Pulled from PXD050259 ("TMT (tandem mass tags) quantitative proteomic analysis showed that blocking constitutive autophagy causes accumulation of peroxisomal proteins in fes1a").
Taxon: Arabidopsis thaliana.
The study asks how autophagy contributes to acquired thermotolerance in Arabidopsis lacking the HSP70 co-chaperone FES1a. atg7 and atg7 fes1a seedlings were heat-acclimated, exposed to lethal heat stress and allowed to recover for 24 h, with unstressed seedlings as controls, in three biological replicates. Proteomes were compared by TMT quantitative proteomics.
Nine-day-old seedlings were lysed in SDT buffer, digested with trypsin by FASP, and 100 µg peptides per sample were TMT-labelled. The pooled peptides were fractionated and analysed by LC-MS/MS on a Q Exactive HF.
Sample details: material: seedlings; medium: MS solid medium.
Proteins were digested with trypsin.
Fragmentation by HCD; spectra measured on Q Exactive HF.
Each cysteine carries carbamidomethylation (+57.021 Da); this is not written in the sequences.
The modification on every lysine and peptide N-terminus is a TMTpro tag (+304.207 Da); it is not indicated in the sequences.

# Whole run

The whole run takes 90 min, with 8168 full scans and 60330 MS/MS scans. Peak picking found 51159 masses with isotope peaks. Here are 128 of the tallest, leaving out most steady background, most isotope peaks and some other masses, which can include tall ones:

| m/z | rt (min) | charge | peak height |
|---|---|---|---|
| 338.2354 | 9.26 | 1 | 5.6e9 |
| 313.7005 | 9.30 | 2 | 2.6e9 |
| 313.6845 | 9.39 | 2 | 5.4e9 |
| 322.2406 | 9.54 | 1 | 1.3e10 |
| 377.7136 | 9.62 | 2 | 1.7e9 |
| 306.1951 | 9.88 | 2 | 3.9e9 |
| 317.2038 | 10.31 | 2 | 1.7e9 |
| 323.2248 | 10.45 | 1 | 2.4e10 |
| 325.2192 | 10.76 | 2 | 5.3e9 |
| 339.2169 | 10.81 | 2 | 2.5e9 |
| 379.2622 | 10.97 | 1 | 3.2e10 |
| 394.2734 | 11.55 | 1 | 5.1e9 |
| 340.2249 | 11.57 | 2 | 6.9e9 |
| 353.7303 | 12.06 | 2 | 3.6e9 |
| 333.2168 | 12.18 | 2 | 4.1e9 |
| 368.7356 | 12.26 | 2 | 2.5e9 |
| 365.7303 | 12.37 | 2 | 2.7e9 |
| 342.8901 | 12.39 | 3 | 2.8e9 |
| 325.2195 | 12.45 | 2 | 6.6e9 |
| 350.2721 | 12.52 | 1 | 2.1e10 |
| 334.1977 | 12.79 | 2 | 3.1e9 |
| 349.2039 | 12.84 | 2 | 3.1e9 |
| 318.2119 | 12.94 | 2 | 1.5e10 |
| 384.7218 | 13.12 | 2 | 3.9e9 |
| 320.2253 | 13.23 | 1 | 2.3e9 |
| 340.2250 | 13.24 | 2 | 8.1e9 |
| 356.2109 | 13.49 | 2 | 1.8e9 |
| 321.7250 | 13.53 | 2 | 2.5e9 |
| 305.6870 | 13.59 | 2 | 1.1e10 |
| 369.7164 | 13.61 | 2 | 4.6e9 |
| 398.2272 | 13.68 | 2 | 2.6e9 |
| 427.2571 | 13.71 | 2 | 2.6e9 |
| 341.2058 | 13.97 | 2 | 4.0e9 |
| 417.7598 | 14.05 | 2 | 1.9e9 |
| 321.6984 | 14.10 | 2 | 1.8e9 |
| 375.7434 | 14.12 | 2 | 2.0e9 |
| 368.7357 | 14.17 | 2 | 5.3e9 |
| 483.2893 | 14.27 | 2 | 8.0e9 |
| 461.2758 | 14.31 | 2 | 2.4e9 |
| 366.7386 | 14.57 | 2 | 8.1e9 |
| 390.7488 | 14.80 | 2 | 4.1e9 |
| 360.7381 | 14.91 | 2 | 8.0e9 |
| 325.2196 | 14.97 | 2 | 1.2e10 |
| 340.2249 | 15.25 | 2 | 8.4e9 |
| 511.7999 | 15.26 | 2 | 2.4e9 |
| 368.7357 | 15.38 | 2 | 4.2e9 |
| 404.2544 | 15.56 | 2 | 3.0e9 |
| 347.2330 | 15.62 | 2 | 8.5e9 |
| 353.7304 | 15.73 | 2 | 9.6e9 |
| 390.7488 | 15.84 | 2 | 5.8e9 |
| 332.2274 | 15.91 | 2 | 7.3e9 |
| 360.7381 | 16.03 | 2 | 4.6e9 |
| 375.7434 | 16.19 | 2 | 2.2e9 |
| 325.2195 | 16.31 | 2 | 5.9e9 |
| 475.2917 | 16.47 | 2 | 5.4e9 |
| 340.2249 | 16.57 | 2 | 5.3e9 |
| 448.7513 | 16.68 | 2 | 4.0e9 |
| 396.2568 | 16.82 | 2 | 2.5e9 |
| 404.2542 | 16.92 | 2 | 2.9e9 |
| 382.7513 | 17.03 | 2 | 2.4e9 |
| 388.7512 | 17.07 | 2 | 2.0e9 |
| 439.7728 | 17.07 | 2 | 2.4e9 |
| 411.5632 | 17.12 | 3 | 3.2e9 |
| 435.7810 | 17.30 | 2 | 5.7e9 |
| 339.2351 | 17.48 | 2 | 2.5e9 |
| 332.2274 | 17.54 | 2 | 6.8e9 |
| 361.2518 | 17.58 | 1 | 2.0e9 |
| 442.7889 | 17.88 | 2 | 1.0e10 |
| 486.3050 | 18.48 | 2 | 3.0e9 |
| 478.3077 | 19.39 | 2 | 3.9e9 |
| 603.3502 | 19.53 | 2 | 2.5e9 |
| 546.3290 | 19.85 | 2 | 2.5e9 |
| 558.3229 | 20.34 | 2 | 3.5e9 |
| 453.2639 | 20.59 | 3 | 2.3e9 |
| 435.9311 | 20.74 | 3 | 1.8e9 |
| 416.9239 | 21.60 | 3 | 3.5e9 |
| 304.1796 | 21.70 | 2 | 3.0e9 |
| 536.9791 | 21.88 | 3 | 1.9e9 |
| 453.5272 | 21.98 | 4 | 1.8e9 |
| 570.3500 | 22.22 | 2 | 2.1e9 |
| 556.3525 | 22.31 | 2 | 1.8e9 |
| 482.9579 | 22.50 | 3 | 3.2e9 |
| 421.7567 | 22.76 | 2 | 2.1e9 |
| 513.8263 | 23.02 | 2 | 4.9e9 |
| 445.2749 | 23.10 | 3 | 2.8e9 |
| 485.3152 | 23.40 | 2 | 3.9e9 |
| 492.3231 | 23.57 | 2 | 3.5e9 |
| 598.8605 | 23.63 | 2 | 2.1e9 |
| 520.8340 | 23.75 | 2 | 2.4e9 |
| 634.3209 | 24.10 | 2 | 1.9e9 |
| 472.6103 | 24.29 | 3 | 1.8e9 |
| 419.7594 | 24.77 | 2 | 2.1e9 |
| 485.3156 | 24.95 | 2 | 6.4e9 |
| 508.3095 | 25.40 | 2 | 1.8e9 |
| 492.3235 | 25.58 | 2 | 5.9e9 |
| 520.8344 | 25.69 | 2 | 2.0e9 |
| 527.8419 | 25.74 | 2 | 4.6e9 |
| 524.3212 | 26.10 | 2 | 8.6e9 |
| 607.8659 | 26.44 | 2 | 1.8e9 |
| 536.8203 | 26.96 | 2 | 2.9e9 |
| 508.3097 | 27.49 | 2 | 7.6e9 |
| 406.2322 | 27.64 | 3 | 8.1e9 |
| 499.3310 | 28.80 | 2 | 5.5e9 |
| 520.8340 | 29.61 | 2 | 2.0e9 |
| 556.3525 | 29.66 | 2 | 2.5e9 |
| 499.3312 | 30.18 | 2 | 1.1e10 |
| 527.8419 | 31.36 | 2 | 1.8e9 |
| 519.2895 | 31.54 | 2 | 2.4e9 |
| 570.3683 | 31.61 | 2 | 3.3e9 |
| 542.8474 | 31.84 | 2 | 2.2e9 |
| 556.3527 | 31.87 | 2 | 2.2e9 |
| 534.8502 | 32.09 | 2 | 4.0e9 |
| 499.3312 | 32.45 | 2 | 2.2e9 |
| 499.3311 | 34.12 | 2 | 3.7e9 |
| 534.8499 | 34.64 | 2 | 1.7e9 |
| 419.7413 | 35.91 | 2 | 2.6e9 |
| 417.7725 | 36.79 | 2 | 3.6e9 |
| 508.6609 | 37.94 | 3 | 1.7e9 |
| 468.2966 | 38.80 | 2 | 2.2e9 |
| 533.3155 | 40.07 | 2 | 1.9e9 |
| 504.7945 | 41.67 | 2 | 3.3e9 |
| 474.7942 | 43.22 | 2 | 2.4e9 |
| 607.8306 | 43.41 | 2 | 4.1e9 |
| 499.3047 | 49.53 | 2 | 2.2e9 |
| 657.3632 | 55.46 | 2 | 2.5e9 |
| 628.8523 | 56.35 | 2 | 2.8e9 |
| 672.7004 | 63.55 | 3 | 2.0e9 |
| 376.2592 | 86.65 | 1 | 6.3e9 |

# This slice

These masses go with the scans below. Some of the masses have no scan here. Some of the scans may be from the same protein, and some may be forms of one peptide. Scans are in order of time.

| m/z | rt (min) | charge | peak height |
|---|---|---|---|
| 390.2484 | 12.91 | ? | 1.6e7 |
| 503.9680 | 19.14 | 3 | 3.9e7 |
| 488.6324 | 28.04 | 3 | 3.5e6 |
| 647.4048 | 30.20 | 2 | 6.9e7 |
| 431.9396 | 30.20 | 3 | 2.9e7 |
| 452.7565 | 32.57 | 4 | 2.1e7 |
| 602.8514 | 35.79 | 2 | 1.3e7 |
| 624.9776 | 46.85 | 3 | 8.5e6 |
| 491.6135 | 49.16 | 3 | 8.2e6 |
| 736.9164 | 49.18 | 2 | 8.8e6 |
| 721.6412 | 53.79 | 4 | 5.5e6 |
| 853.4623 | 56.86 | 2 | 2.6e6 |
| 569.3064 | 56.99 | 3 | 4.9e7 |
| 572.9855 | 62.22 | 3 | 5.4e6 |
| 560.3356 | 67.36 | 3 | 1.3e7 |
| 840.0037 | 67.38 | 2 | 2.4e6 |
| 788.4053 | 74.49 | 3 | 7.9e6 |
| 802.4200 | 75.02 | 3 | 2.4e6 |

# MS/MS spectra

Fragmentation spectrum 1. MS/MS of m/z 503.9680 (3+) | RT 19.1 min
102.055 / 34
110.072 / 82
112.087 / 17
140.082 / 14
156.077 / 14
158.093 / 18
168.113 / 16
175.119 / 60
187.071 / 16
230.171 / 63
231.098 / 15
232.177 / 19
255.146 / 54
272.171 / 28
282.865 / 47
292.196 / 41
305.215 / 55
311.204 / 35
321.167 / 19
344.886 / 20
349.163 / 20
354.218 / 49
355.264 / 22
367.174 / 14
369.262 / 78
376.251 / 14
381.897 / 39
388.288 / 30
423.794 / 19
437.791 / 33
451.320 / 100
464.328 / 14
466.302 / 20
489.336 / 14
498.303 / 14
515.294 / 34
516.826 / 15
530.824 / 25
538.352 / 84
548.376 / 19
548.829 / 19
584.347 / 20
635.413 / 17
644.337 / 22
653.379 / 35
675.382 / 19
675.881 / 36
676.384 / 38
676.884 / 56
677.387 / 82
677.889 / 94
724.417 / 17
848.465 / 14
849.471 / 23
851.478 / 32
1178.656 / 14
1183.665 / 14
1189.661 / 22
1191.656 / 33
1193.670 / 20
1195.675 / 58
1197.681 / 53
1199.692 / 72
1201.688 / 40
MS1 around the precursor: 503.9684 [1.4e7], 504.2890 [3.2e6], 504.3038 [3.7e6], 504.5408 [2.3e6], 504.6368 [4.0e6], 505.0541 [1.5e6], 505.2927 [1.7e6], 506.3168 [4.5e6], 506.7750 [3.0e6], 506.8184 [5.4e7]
Peptide matches: {"KEETAAPR": "very strong, 99%"}
Source protein: Calnexin homolog 1 (CNX1, P29402)
Marked peaks:
imm(E) 102.055
imm(R-NH3) 112.087
y1-NH3 158.093
y1 175.119
y2-NH3 255.146
y2 272.171
cleaved tag 305.215
b1++ 369.262
b3++ 498.303
y5 515.294
b4++ 548.829
b5++ 584.347
y6 644.337

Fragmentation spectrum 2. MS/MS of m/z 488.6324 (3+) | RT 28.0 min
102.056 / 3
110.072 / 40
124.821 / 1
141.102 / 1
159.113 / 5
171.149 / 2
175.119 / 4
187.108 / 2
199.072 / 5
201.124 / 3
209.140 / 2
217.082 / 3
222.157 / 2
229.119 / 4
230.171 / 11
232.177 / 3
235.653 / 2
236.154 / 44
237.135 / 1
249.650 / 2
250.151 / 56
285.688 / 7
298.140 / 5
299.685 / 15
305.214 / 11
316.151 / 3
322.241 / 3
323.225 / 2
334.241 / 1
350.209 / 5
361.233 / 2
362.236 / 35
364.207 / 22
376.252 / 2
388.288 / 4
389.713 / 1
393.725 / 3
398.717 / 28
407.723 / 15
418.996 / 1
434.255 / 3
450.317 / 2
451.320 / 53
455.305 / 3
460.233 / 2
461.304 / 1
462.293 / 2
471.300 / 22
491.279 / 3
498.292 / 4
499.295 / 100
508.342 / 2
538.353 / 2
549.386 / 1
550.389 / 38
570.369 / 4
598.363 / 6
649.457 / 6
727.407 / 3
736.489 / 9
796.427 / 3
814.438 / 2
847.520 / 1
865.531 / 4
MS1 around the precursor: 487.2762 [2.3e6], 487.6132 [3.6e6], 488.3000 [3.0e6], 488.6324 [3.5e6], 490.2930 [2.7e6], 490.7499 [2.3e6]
Peptide matches: {"GHVESVVK with an M+1 precursor": "strong, 85%", "GHVSTQVK": "very weak, 10%"}
More than one sequence is compatible with the scan.
Source protein: ATPase 2, plasma membrane-type (AHA2, P19456) (or a close relative)
Marked peaks (top candidate):
imm(E) 102.056
imm(H) 110.072
SV-CO internal 159.113
SV internal 187.108
ES-H2O internal 199.072
VE-CO internal 201.124
HV-CO internal 209.140
ES internal 217.082
VE internal 229.119
HV internal 237.135
b2++ 250.151
VES-H2O internal 298.140
b3++ 299.685
cleaved tag 305.214
VES internal 316.151
a1 334.241
b1 362.236
b4++ 364.207
b5-H2O++ 398.717
b5++ 407.723
y1 451.320
a2 471.300
b2 499.295
y2 550.389
a3 570.369
b3 598.363
y3 649.457
b4 727.407
y4 736.489
b5-H2O 796.427
b5 814.438
y5-H2O 847.520
y5 865.531

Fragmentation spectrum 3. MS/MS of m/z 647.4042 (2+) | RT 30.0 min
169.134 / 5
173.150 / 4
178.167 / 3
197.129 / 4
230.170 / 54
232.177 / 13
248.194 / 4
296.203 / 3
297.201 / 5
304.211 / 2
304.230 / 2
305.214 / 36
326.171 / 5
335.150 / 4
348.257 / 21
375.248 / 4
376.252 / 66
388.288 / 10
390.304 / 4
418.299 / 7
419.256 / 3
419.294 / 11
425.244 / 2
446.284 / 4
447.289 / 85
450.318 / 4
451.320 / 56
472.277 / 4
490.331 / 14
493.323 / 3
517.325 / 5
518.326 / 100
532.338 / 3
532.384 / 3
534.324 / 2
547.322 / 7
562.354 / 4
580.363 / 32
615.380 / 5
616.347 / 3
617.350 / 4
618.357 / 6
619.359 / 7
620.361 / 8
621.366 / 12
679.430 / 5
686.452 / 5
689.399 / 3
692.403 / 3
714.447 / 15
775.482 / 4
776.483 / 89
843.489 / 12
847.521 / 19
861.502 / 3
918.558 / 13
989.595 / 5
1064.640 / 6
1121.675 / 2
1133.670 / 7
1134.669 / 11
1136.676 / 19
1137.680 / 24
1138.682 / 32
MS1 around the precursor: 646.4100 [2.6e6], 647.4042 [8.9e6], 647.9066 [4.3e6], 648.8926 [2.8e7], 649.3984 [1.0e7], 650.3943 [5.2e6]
Peptide matches: {"AAAPVEK": "very strong, 99%"}
Source protein: Calnexin homolog 1 (CNX1, P29402)
Marked peaks:
PV-CO internal 169.134
PV internal 197.129
cleaved tag 305.214
PVE internal 326.171
a1 348.257
b1 376.252
a2 419.294
b2 447.289
y1 451.320
a3 490.331
b3 518.326
y2-H2O 562.354
y2 580.363
b4 615.380
y3 679.430
a5 686.452
b5 714.447
y4 776.483
b6 843.489
y5 847.521
y6 918.558

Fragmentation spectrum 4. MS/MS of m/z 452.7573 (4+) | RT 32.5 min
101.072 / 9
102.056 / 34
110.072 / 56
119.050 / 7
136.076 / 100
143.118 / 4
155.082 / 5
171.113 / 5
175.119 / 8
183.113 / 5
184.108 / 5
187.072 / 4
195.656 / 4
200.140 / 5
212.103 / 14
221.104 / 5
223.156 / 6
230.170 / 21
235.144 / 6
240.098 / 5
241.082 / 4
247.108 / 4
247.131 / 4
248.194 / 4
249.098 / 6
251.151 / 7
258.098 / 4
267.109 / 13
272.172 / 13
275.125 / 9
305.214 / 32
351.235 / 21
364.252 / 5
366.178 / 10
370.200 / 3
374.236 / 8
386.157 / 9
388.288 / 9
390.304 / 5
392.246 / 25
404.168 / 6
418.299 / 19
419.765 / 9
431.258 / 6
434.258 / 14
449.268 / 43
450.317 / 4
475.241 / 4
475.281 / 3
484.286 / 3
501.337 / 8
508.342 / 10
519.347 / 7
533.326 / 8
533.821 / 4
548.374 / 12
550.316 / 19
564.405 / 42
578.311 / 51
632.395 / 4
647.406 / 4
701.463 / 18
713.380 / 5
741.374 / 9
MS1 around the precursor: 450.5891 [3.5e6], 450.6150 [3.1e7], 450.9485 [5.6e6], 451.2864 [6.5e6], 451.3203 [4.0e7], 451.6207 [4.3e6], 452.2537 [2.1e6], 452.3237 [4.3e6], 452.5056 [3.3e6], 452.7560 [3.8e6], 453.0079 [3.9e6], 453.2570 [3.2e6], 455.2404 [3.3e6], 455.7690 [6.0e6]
Peptide matches: {"SGEYVEHHLK with an M+1 precursor": "very strong, 99%"}
Source protein: Calnexin homolog 1 (CNX1, P29402)
Marked peaks:
imm(E) 102.056
imm(H) 110.072
imm(Y) 136.076
GE internal 187.072
HL-CO internal 223.156
HH-CO internal 247.131
EH-H2O internal 249.098
HL internal 251.151
EH internal 267.109
HH internal 275.125
cleaved tag 305.214
y3++ 351.235
a1 364.252
VEH internal 366.178
EHH-H2O internal 386.157
b1 392.246
EHH internal 404.168
y4++ 419.765
b2-H2O 431.258
b2 449.268
y5-H2O++ 475.281
y5++ 484.286
y6++ 533.821
a3 550.316
y2 564.405
b3 578.311
y3 701.463
a4 713.380
b4 741.374

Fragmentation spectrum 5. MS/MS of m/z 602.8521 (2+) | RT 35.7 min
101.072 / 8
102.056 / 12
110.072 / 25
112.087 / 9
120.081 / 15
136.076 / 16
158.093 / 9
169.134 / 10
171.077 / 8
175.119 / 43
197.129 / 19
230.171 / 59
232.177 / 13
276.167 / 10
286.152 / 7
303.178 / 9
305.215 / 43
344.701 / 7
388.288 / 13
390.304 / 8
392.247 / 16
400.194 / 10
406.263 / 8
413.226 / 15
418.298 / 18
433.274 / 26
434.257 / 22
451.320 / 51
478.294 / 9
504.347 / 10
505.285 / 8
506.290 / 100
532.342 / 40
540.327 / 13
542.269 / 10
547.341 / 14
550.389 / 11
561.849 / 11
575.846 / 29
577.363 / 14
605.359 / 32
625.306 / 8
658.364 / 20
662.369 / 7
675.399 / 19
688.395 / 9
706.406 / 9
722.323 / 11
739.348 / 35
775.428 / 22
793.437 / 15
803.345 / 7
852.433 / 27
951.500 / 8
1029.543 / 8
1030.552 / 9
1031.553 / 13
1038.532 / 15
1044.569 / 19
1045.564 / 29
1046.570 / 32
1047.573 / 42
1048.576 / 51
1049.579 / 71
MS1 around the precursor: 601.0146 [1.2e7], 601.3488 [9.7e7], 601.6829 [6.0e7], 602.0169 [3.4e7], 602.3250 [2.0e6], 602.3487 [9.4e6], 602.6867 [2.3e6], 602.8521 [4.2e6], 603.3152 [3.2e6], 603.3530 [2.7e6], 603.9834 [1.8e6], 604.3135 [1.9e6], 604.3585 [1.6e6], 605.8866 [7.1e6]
Peptide matches: {"IEQLNQR": "strong, 90%"}
Source protein: Endoplasmic reticulum transmembrane protein (MKP11.4, Q9FFJ0)
Marked peaks:
imm(Q) 101.072
imm(E) 102.056
imm(R-NH3) 112.087
y1-NH3 158.093
y1 175.119
y2-NH3 286.152
y2 303.178
cleaved tag 305.215
a1 390.304
y3-NH3 400.194
b1 418.298
b2 547.341
y5 658.364
b3 675.399
Further peaks fit a co-eluting peptide: SNVTSVINM(ox)EHTR (3+, m/z 603.31): y2 276.167, y3 413.226, b2 506.290, y4 542.269, b3 605.359, b4 706.406, b5 793.437, y6 803.345

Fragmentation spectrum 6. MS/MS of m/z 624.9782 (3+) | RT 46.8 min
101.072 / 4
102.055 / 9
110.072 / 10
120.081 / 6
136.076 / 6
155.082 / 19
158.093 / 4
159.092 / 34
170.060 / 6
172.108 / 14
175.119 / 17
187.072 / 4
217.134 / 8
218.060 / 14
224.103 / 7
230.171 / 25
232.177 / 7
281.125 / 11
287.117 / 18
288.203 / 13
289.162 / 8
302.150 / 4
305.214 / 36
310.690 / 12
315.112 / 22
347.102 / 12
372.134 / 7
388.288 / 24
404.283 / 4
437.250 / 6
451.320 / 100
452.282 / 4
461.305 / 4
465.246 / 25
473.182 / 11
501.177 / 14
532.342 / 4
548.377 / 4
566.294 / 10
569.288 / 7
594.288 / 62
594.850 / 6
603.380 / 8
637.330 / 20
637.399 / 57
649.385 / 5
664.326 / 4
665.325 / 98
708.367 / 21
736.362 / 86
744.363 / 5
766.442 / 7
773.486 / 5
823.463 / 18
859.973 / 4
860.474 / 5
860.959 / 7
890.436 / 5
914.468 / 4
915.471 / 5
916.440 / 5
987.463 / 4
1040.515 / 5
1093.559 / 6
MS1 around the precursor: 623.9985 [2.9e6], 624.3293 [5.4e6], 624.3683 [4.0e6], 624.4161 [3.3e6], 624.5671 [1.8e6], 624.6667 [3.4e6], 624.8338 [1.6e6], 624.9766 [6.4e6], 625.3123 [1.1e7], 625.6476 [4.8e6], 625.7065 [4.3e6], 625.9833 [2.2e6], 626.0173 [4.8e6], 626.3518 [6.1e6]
Peptide matches: {"CEAAPGCGEWK": "very strong, 99%"}
Source protein: Calnexin homolog 1 (CNX1, P29402) (or a close relative)
Marked peaks:
imm(E) 102.055
PG internal 155.082
imm(W) 159.092
GE internal 187.072
GC internal 218.060
cleaved tag 305.214
y2-NH3++ 310.690
PGC internal 315.112
CGE internal 347.102
PGCG internal 372.134
a1 437.250
y1 451.320
b1 465.246
PGCGE internal 501.177
a2 566.294
y7++ 569.288
b2 594.288
a3 637.330
y2 637.399
b3 665.325
a4 708.367
b4 736.362
y3 766.442
y4 823.463
b6 890.436
y6 1040.515

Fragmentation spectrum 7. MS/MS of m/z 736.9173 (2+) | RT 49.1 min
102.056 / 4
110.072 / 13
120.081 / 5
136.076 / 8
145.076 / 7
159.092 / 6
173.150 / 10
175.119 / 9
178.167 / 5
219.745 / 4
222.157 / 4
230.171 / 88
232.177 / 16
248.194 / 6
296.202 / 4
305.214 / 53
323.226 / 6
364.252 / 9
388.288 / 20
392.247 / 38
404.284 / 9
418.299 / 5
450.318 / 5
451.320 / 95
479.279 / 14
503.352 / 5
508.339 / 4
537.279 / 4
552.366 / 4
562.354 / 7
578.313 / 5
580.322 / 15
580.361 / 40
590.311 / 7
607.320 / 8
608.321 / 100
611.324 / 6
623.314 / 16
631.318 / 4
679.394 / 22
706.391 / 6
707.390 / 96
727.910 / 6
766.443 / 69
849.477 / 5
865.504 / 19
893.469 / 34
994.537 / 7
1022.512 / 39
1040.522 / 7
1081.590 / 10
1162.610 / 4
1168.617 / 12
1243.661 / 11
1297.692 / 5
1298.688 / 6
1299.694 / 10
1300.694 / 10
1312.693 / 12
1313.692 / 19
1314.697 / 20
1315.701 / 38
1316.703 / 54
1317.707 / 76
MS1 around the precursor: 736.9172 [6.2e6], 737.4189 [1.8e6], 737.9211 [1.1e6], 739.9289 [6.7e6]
Peptide matches: {"SSEVWEK": "very strong, 99%"}
Source protein: Carotene epsilon-monooxygenase, chloroplastic (CYP97C1, Q6TBX7)
Marked peaks:
imm(E) 102.056
imm(W) 159.092
cleaved tag 305.214
a1 364.252
b1 392.247
y1 451.320
b2 479.279
y2-H2O 562.354
a3 580.322
y2 580.361
b3-H2O 590.311
b3 608.321
a4 679.394
b4 707.390
parent-H2O++ 727.910
y3 766.443
y4 865.504
b5 893.469
b6 1022.512
y6 1081.590

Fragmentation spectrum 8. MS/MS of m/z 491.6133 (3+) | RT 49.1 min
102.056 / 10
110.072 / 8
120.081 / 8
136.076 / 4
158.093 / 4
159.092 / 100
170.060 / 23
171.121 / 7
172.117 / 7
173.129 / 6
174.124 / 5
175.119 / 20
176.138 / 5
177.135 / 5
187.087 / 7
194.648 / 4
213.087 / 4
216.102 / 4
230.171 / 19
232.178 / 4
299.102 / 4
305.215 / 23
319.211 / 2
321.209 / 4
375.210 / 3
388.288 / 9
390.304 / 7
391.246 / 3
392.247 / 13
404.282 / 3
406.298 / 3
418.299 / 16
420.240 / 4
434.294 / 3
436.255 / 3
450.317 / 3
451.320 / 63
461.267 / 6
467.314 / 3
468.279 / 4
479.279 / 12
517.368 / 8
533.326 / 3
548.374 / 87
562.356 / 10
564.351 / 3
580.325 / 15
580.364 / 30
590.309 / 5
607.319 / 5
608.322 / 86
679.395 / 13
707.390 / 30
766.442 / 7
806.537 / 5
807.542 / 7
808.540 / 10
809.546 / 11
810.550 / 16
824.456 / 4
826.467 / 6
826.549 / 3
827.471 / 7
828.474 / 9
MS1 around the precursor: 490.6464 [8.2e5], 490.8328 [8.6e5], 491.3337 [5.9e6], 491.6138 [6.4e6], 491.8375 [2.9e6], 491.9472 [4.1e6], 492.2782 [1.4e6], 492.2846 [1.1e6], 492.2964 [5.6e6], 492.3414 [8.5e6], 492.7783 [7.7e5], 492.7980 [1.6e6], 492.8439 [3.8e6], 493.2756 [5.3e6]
The same neutral mass as scan 7, in a different charge state and at about the same time. Shared peaks include that scan's b1, b2, b3, b4, y1, y2 and y3.
Peptide matches: {"SSEVWEK": "very strong, 99%"}
Source protein: Carotene epsilon-monooxygenase, chloroplastic (CYP97C1, Q6TBX7)
Marked peaks:
imm(E) 102.056
imm(W) 159.092
cleaved tag 305.215
y3-NH3++ 375.210
b1 392.247
y1-NH3 434.294
y1 451.320
b2-H2O 461.267
b2 479.279
y2-H2O 562.356
a3 580.325
y2 580.364
b3-H2O 590.309
b3 608.322
a4 679.395
b4 707.390
y3 766.442

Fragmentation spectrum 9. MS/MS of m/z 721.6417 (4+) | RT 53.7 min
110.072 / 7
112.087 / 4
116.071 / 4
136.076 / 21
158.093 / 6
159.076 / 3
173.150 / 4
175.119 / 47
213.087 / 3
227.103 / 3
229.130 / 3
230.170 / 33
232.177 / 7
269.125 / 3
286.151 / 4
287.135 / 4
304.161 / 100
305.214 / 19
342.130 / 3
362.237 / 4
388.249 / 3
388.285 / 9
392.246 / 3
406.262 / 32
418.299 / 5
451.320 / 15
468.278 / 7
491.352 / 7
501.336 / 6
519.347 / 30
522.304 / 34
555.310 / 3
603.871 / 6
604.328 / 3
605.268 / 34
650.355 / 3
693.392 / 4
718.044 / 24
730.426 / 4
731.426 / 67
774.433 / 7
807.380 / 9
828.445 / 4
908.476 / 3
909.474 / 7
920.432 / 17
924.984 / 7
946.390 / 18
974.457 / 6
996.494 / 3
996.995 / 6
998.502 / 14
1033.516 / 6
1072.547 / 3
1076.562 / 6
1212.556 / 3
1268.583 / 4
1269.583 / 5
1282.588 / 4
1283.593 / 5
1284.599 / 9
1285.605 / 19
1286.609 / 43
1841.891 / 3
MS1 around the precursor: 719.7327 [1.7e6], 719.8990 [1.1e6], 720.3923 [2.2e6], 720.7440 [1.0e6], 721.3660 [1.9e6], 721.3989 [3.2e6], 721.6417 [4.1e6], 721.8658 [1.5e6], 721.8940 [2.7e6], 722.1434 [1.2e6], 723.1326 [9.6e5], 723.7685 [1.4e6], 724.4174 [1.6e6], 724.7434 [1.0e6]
Peptide matches: {"TIPDPEDKKPEDWDER with an M+1 precursor": "very strong, 99%"}
Source protein: Calnexin homolog 1 (CNX1, P29402) (or a close relative)
Marked peaks:
imm(R-NH3) 112.087
y1-NH3 158.093
y1 175.119
PD internal 213.087
PE internal 227.103
y2-H2O 286.151
y2-NH3 287.135
y2 304.161
cleaved tag 305.214
DPE internal 342.130
b1 406.262
a2 491.352
b2-H2O 501.336
b2 519.347
y4 605.268
y12+++ 718.044
b4 731.426
PEDK internal 774.433
y7 946.390
b7 1072.547
y12++ 1076.562

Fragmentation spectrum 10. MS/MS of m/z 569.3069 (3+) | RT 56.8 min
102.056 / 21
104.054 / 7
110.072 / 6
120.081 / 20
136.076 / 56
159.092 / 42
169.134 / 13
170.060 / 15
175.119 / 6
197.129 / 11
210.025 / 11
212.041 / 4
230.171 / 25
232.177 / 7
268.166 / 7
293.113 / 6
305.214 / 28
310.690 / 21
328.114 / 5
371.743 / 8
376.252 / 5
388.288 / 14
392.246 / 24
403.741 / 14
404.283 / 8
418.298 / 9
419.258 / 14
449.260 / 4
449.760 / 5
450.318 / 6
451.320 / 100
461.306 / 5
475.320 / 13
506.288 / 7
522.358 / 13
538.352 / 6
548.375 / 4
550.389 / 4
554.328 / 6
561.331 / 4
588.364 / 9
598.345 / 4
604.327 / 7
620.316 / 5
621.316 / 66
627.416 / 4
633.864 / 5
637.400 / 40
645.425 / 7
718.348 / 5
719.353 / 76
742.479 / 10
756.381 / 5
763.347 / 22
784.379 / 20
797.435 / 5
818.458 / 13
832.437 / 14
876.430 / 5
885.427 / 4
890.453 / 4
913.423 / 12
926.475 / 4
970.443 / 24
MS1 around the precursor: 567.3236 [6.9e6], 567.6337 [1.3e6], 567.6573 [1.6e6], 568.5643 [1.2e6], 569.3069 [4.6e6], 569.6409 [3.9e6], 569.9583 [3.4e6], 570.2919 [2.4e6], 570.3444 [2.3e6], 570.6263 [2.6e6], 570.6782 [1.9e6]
Peptide matches: {"NSDYEGVWK": "very strong, 99%"}
Source protein: Calnexin homolog 1 (CNX1, P29402)
Marked peaks:
imm(E) 102.056
imm(Y) 136.076
imm(W) 159.092
YE internal 293.113
cleaved tag 305.214
y2-NH3++ 310.690
b1 419.258
y1 451.320
b2 506.288
b3 621.316
y2 637.400
a4 756.381
b4 784.379
a5 885.427
b5 913.423
b6 970.443

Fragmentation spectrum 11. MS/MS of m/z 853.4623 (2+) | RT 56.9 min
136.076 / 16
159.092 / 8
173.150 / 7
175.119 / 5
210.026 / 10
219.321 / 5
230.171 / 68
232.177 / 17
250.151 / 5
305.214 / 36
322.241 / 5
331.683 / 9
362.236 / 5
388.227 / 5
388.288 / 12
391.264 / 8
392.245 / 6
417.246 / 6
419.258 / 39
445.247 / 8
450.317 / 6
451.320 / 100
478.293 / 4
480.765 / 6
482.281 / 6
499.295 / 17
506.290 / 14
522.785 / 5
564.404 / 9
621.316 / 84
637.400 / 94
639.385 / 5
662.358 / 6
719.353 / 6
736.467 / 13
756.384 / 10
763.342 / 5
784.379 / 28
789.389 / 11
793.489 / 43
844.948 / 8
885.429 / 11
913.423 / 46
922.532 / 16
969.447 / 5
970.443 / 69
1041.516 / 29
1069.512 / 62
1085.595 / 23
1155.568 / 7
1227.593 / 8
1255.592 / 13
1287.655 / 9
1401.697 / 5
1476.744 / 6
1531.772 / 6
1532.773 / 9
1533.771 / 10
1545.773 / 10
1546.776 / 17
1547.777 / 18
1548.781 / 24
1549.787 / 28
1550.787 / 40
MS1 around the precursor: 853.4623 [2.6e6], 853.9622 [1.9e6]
The same neutral mass as scan 10, in a different charge state and at about the same time. Recurring here: scan 10's b1, b2, b3, b4, b5, b6, y1 and y2.
Peptide matches: {"NSDYEGVWK": "strong, 90%"}
Source protein: Calnexin homolog 1 (CNX1, P29402)
Marked peaks:
imm(Y) 136.076
imm(W) 159.092
cleaved tag 305.214
a1 391.264
b1 419.258
y1 451.320
a2 478.293
b2 506.290
b3 621.316
y2 637.400
y3 736.467
a4 756.384
b4 784.379
y4 793.489
parent-NH3++ 844.948
a5 885.429
b5 913.423
y5 922.532
b6 970.443
a7 1041.516
b7 1069.512
y6 1085.595
a8 1227.593
b8 1255.592
y8 1287.655

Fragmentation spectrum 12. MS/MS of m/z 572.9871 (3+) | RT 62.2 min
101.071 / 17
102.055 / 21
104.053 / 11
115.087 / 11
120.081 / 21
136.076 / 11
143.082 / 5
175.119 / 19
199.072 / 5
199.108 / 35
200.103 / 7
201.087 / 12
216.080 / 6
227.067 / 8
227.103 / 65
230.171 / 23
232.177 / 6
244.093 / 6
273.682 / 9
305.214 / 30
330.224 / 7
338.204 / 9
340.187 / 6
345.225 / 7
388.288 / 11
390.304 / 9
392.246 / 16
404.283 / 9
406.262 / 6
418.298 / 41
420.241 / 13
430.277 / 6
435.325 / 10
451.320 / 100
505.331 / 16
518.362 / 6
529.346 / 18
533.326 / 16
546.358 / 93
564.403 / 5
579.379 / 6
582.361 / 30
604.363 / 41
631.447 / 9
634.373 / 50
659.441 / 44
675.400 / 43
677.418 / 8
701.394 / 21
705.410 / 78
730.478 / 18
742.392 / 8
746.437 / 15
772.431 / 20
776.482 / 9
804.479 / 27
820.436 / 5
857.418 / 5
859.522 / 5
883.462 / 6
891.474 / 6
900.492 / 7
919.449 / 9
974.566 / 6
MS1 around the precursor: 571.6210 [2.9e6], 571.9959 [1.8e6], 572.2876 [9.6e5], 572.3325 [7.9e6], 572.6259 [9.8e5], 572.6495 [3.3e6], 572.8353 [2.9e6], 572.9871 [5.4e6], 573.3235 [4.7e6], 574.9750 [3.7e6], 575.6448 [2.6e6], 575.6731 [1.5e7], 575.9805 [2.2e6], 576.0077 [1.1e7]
Peptide matches: {"DLAAAAQAGDVAALR": "strong, 90%"}
Source protein: hypothetical protein (At3g09890, A0A384KNF9)
Marked peaks:
imm(Q) 101.071
y1 175.119
AGD internal 244.093
cleaved tag 305.214
a1 392.246
b1 420.241
y4 430.277
a2 505.331
y5 529.346
b2 533.326
b3 604.363
b4 675.400
y7 701.394
b5 746.437
y8 772.431
y9-NH3 883.462
y9 900.492

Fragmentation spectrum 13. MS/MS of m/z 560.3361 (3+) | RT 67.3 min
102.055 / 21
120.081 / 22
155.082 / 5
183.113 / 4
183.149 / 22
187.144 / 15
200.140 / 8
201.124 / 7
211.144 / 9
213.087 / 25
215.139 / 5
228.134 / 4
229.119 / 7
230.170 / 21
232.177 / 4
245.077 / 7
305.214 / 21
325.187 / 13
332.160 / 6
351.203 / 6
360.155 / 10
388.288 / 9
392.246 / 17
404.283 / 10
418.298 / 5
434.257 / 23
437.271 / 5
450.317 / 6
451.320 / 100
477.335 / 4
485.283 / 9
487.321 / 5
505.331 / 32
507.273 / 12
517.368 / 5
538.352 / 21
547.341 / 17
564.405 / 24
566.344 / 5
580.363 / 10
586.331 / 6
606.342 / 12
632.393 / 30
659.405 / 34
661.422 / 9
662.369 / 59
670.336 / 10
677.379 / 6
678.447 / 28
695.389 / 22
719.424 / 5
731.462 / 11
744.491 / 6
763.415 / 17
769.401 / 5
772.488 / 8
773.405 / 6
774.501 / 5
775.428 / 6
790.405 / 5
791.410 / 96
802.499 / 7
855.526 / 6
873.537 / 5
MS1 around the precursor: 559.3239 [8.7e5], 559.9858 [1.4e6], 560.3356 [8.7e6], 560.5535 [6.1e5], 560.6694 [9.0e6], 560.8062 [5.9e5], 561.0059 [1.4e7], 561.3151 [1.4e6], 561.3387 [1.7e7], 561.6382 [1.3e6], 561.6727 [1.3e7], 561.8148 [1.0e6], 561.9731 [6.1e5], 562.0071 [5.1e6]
Peptide matches: {"ELDEPLNLK": "very strong, 99%"}
Source protein: Calnexin homolog 1 (CNX1, P29402)
Marked peaks:
imm(E) 102.055
cleaved tag 305.214
PLN internal 325.187
b1 434.257
y1 451.320
b2 547.341
y2 564.405
y3-NH3 661.422
b3 662.369
y3 678.447
a4 763.415
b4-H2O 773.405
y4-NH3 774.501
b4 791.410
Further peaks fit a co-eluting peptide: SLPGITIDEK (3+, m/z 561.01): b2 505.331, y2 580.363, b4 659.405, y3 695.389, b5 772.488, b6 873.537

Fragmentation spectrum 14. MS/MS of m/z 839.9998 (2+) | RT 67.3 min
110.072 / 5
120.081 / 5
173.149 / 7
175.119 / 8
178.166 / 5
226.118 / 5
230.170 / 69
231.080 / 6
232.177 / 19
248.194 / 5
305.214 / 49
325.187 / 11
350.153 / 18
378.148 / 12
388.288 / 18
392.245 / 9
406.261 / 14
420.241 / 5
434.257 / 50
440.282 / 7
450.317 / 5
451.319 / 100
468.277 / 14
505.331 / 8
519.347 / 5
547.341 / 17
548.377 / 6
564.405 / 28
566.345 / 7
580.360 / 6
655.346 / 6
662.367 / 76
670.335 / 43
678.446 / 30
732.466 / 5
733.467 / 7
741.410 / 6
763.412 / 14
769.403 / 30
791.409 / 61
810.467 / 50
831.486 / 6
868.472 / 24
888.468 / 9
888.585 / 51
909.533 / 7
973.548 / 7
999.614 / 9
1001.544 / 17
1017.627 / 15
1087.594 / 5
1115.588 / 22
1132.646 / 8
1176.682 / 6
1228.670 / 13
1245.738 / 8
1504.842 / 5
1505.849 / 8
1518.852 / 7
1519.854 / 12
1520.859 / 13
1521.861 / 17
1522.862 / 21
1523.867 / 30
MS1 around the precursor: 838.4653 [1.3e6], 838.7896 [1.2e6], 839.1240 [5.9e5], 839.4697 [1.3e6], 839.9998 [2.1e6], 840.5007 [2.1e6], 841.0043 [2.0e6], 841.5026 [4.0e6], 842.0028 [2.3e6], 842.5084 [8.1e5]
The same neutral mass as scan 13, at another charge and at about the same time. The peaks in common include scan 13's b1, b2, b3, b4, y1, y2 and y3.
Peptide matches: {"ELDEPLNLK": "very strong, 99%"}
Source protein: Calnexin homolog 1 (CNX1, P29402)
Marked peaks:
cleaved tag 305.214
PLN internal 325.187
a1 406.261
b1 434.257
y1 451.319
a2 519.347
b2 547.341
y2 564.405
b3 662.367
y3 678.446
a4 763.412
b4 791.409
parent-NH3++ 831.486
b5 888.468
y5 888.585
a6 973.548
y6-H2O 999.614
b6 1001.544
y6 1017.627
a7 1087.594
b7 1115.588
y7 1132.646
b8 1228.670
y8 1245.738

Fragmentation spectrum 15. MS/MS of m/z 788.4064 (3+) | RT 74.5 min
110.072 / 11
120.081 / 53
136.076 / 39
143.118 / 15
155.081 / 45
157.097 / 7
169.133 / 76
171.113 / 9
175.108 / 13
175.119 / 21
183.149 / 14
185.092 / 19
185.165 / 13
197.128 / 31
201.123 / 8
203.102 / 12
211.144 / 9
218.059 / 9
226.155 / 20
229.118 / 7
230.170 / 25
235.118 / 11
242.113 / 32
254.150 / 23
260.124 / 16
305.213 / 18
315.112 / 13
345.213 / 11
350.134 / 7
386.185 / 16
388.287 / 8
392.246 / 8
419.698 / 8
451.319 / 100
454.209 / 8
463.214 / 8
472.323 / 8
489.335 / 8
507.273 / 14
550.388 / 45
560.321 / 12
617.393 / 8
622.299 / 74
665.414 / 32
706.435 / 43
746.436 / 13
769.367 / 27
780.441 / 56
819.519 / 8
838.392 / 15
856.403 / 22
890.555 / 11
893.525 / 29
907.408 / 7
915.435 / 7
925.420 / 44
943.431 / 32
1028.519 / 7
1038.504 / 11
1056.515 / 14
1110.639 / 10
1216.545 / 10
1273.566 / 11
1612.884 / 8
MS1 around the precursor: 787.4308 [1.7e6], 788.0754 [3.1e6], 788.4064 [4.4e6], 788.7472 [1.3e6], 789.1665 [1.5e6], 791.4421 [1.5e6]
Peptide matches: {"SDDFSSLCGPVIDDVK with an M+1 precursor": "very strong, 99%"}
Source protein: BIIDXI-like protein At5g11420 (At5g11420, Q9LYE7) (or a close relative)
Marked peaks:
imm(F) 120.081
GP internal 155.081
PV-CO internal 169.133
PV internal 197.128
SL internal 201.123
CG internal 218.059
ID internal 229.118
GPV internal 254.150
cleaved tag 305.213
CGP internal 315.112
DFS internal 350.134
b1 392.246
y1 451.319
b2 507.273
y2 550.388
b3 622.299
y3 665.414
b4 769.367
y4 780.441
b5-H2O 838.392
b5 856.403
y5 893.525
a6 915.435
b6-H2O 925.420
b6 943.431
a7 1028.519
b7-H2O 1038.504
b7 1056.515
b8 1216.545
b9 1273.566

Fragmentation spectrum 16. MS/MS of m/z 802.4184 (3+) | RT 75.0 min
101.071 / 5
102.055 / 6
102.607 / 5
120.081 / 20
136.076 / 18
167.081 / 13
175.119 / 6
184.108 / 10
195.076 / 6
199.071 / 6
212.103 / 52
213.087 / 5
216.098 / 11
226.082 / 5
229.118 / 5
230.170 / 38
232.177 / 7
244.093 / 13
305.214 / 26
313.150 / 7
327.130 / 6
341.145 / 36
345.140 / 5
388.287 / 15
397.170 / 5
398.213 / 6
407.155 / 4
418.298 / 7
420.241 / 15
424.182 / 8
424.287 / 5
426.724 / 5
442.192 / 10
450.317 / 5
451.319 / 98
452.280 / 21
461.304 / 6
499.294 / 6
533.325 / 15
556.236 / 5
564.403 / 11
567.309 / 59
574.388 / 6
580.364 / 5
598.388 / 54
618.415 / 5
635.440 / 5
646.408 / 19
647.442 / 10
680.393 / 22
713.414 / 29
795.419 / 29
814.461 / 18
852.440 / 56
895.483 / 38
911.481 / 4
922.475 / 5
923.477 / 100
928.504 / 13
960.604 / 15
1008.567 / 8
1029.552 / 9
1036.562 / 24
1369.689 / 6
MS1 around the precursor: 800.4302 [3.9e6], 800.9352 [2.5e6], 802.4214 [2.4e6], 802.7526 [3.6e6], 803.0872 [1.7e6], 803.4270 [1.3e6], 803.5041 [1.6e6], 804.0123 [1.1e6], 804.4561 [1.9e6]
Peptide matches: {"FDIDGAIPNETNTDFK": "very strong, 99%"}
Source protein: Carotene epsilon-monooxygenase, chloroplastic (CYP97C1, Q6TBX7)
Marked peaks:
imm(E) 102.055
imm(F) 120.081
PN-CO internal 184.108
PN internal 212.103
TN internal 216.098
NE-H2O internal 226.082
DI internal 229.118
NE internal 244.093
cleaved tag 305.214
NET-H2O internal 327.130
PNE internal 341.145
NET internal 345.140
a1 424.287
PNET internal 442.192
y1 451.319
b1 452.280
PNETN internal 556.236
b2 567.309
y2 598.388
b3 680.393
y3 713.414
b4 795.419
y4 814.461
b5 852.440
a6 895.483
y5-NH3 911.481
b6 923.477
y5 928.504
a7 1008.567
y6 1029.552
b7 1036.562
y9 1369.689

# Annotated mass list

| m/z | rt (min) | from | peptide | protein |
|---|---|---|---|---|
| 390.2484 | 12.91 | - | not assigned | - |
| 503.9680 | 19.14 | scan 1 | KEETAAPR | CNX1 |
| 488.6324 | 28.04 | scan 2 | GHVESVVK with an M+1 precursor | AHA2 (or a close relative) |
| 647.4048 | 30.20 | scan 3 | AAAPVEK | CNX1 |
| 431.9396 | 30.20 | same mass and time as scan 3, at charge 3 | AAAPVEK | CNX1 |
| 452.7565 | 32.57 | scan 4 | SGEYVEHHLK with an M+1 precursor | CNX1 |
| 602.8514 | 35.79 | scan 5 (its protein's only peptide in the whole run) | IEQLNQR | MKP11.4 (rests on one peptide) |
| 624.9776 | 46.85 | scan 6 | CEAAPGCGEWK | CNX1 (or a close relative) |
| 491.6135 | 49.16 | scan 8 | SSEVWEK | CYP97C1 |
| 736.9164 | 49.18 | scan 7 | SSEVWEK | CYP97C1 |
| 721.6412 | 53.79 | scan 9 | TIPDPEDKKPEDWDER with an M+1 precursor | CNX1 (or a close relative) |
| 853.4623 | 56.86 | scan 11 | NSDYEGVWK | CNX1 |
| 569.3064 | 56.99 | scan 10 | NSDYEGVWK | CNX1 |
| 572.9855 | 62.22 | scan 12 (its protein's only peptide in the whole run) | DLAAAAQAGDVAALR | hypothetical protein (A0A384KNF9) (rests on one peptide) |
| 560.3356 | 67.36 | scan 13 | ELDEPLNLK | CNX1 |
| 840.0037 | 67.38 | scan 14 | ELDEPLNLK | CNX1 |
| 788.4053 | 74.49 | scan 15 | SDDFSSLCGPVIDDVK with an M+1 precursor | At5g11420 (or a close relative) |
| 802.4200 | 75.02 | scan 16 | FDIDGAIPNETNTDFK | CYP97C1 |

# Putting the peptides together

- Scans 1, 3, 4, 6, 9, 10, 11, 13 and 14: 7 peptides of Calnexin homolog 1 (CNX1, P29402). These scans cover residues 48-56, 82-90, 160-169, 222-237, 307-317, 491-497 and 515-522 of its 530 residues. 2 of the peptides could also come from a close relative.
- Scans 7, 8 and 16: 2 peptides of Carotene epsilon-monooxygenase, chloroplastic (CYP97C1, Q6TBX7). These scans cover residues 446-452 and 461-476 of its 539 residues.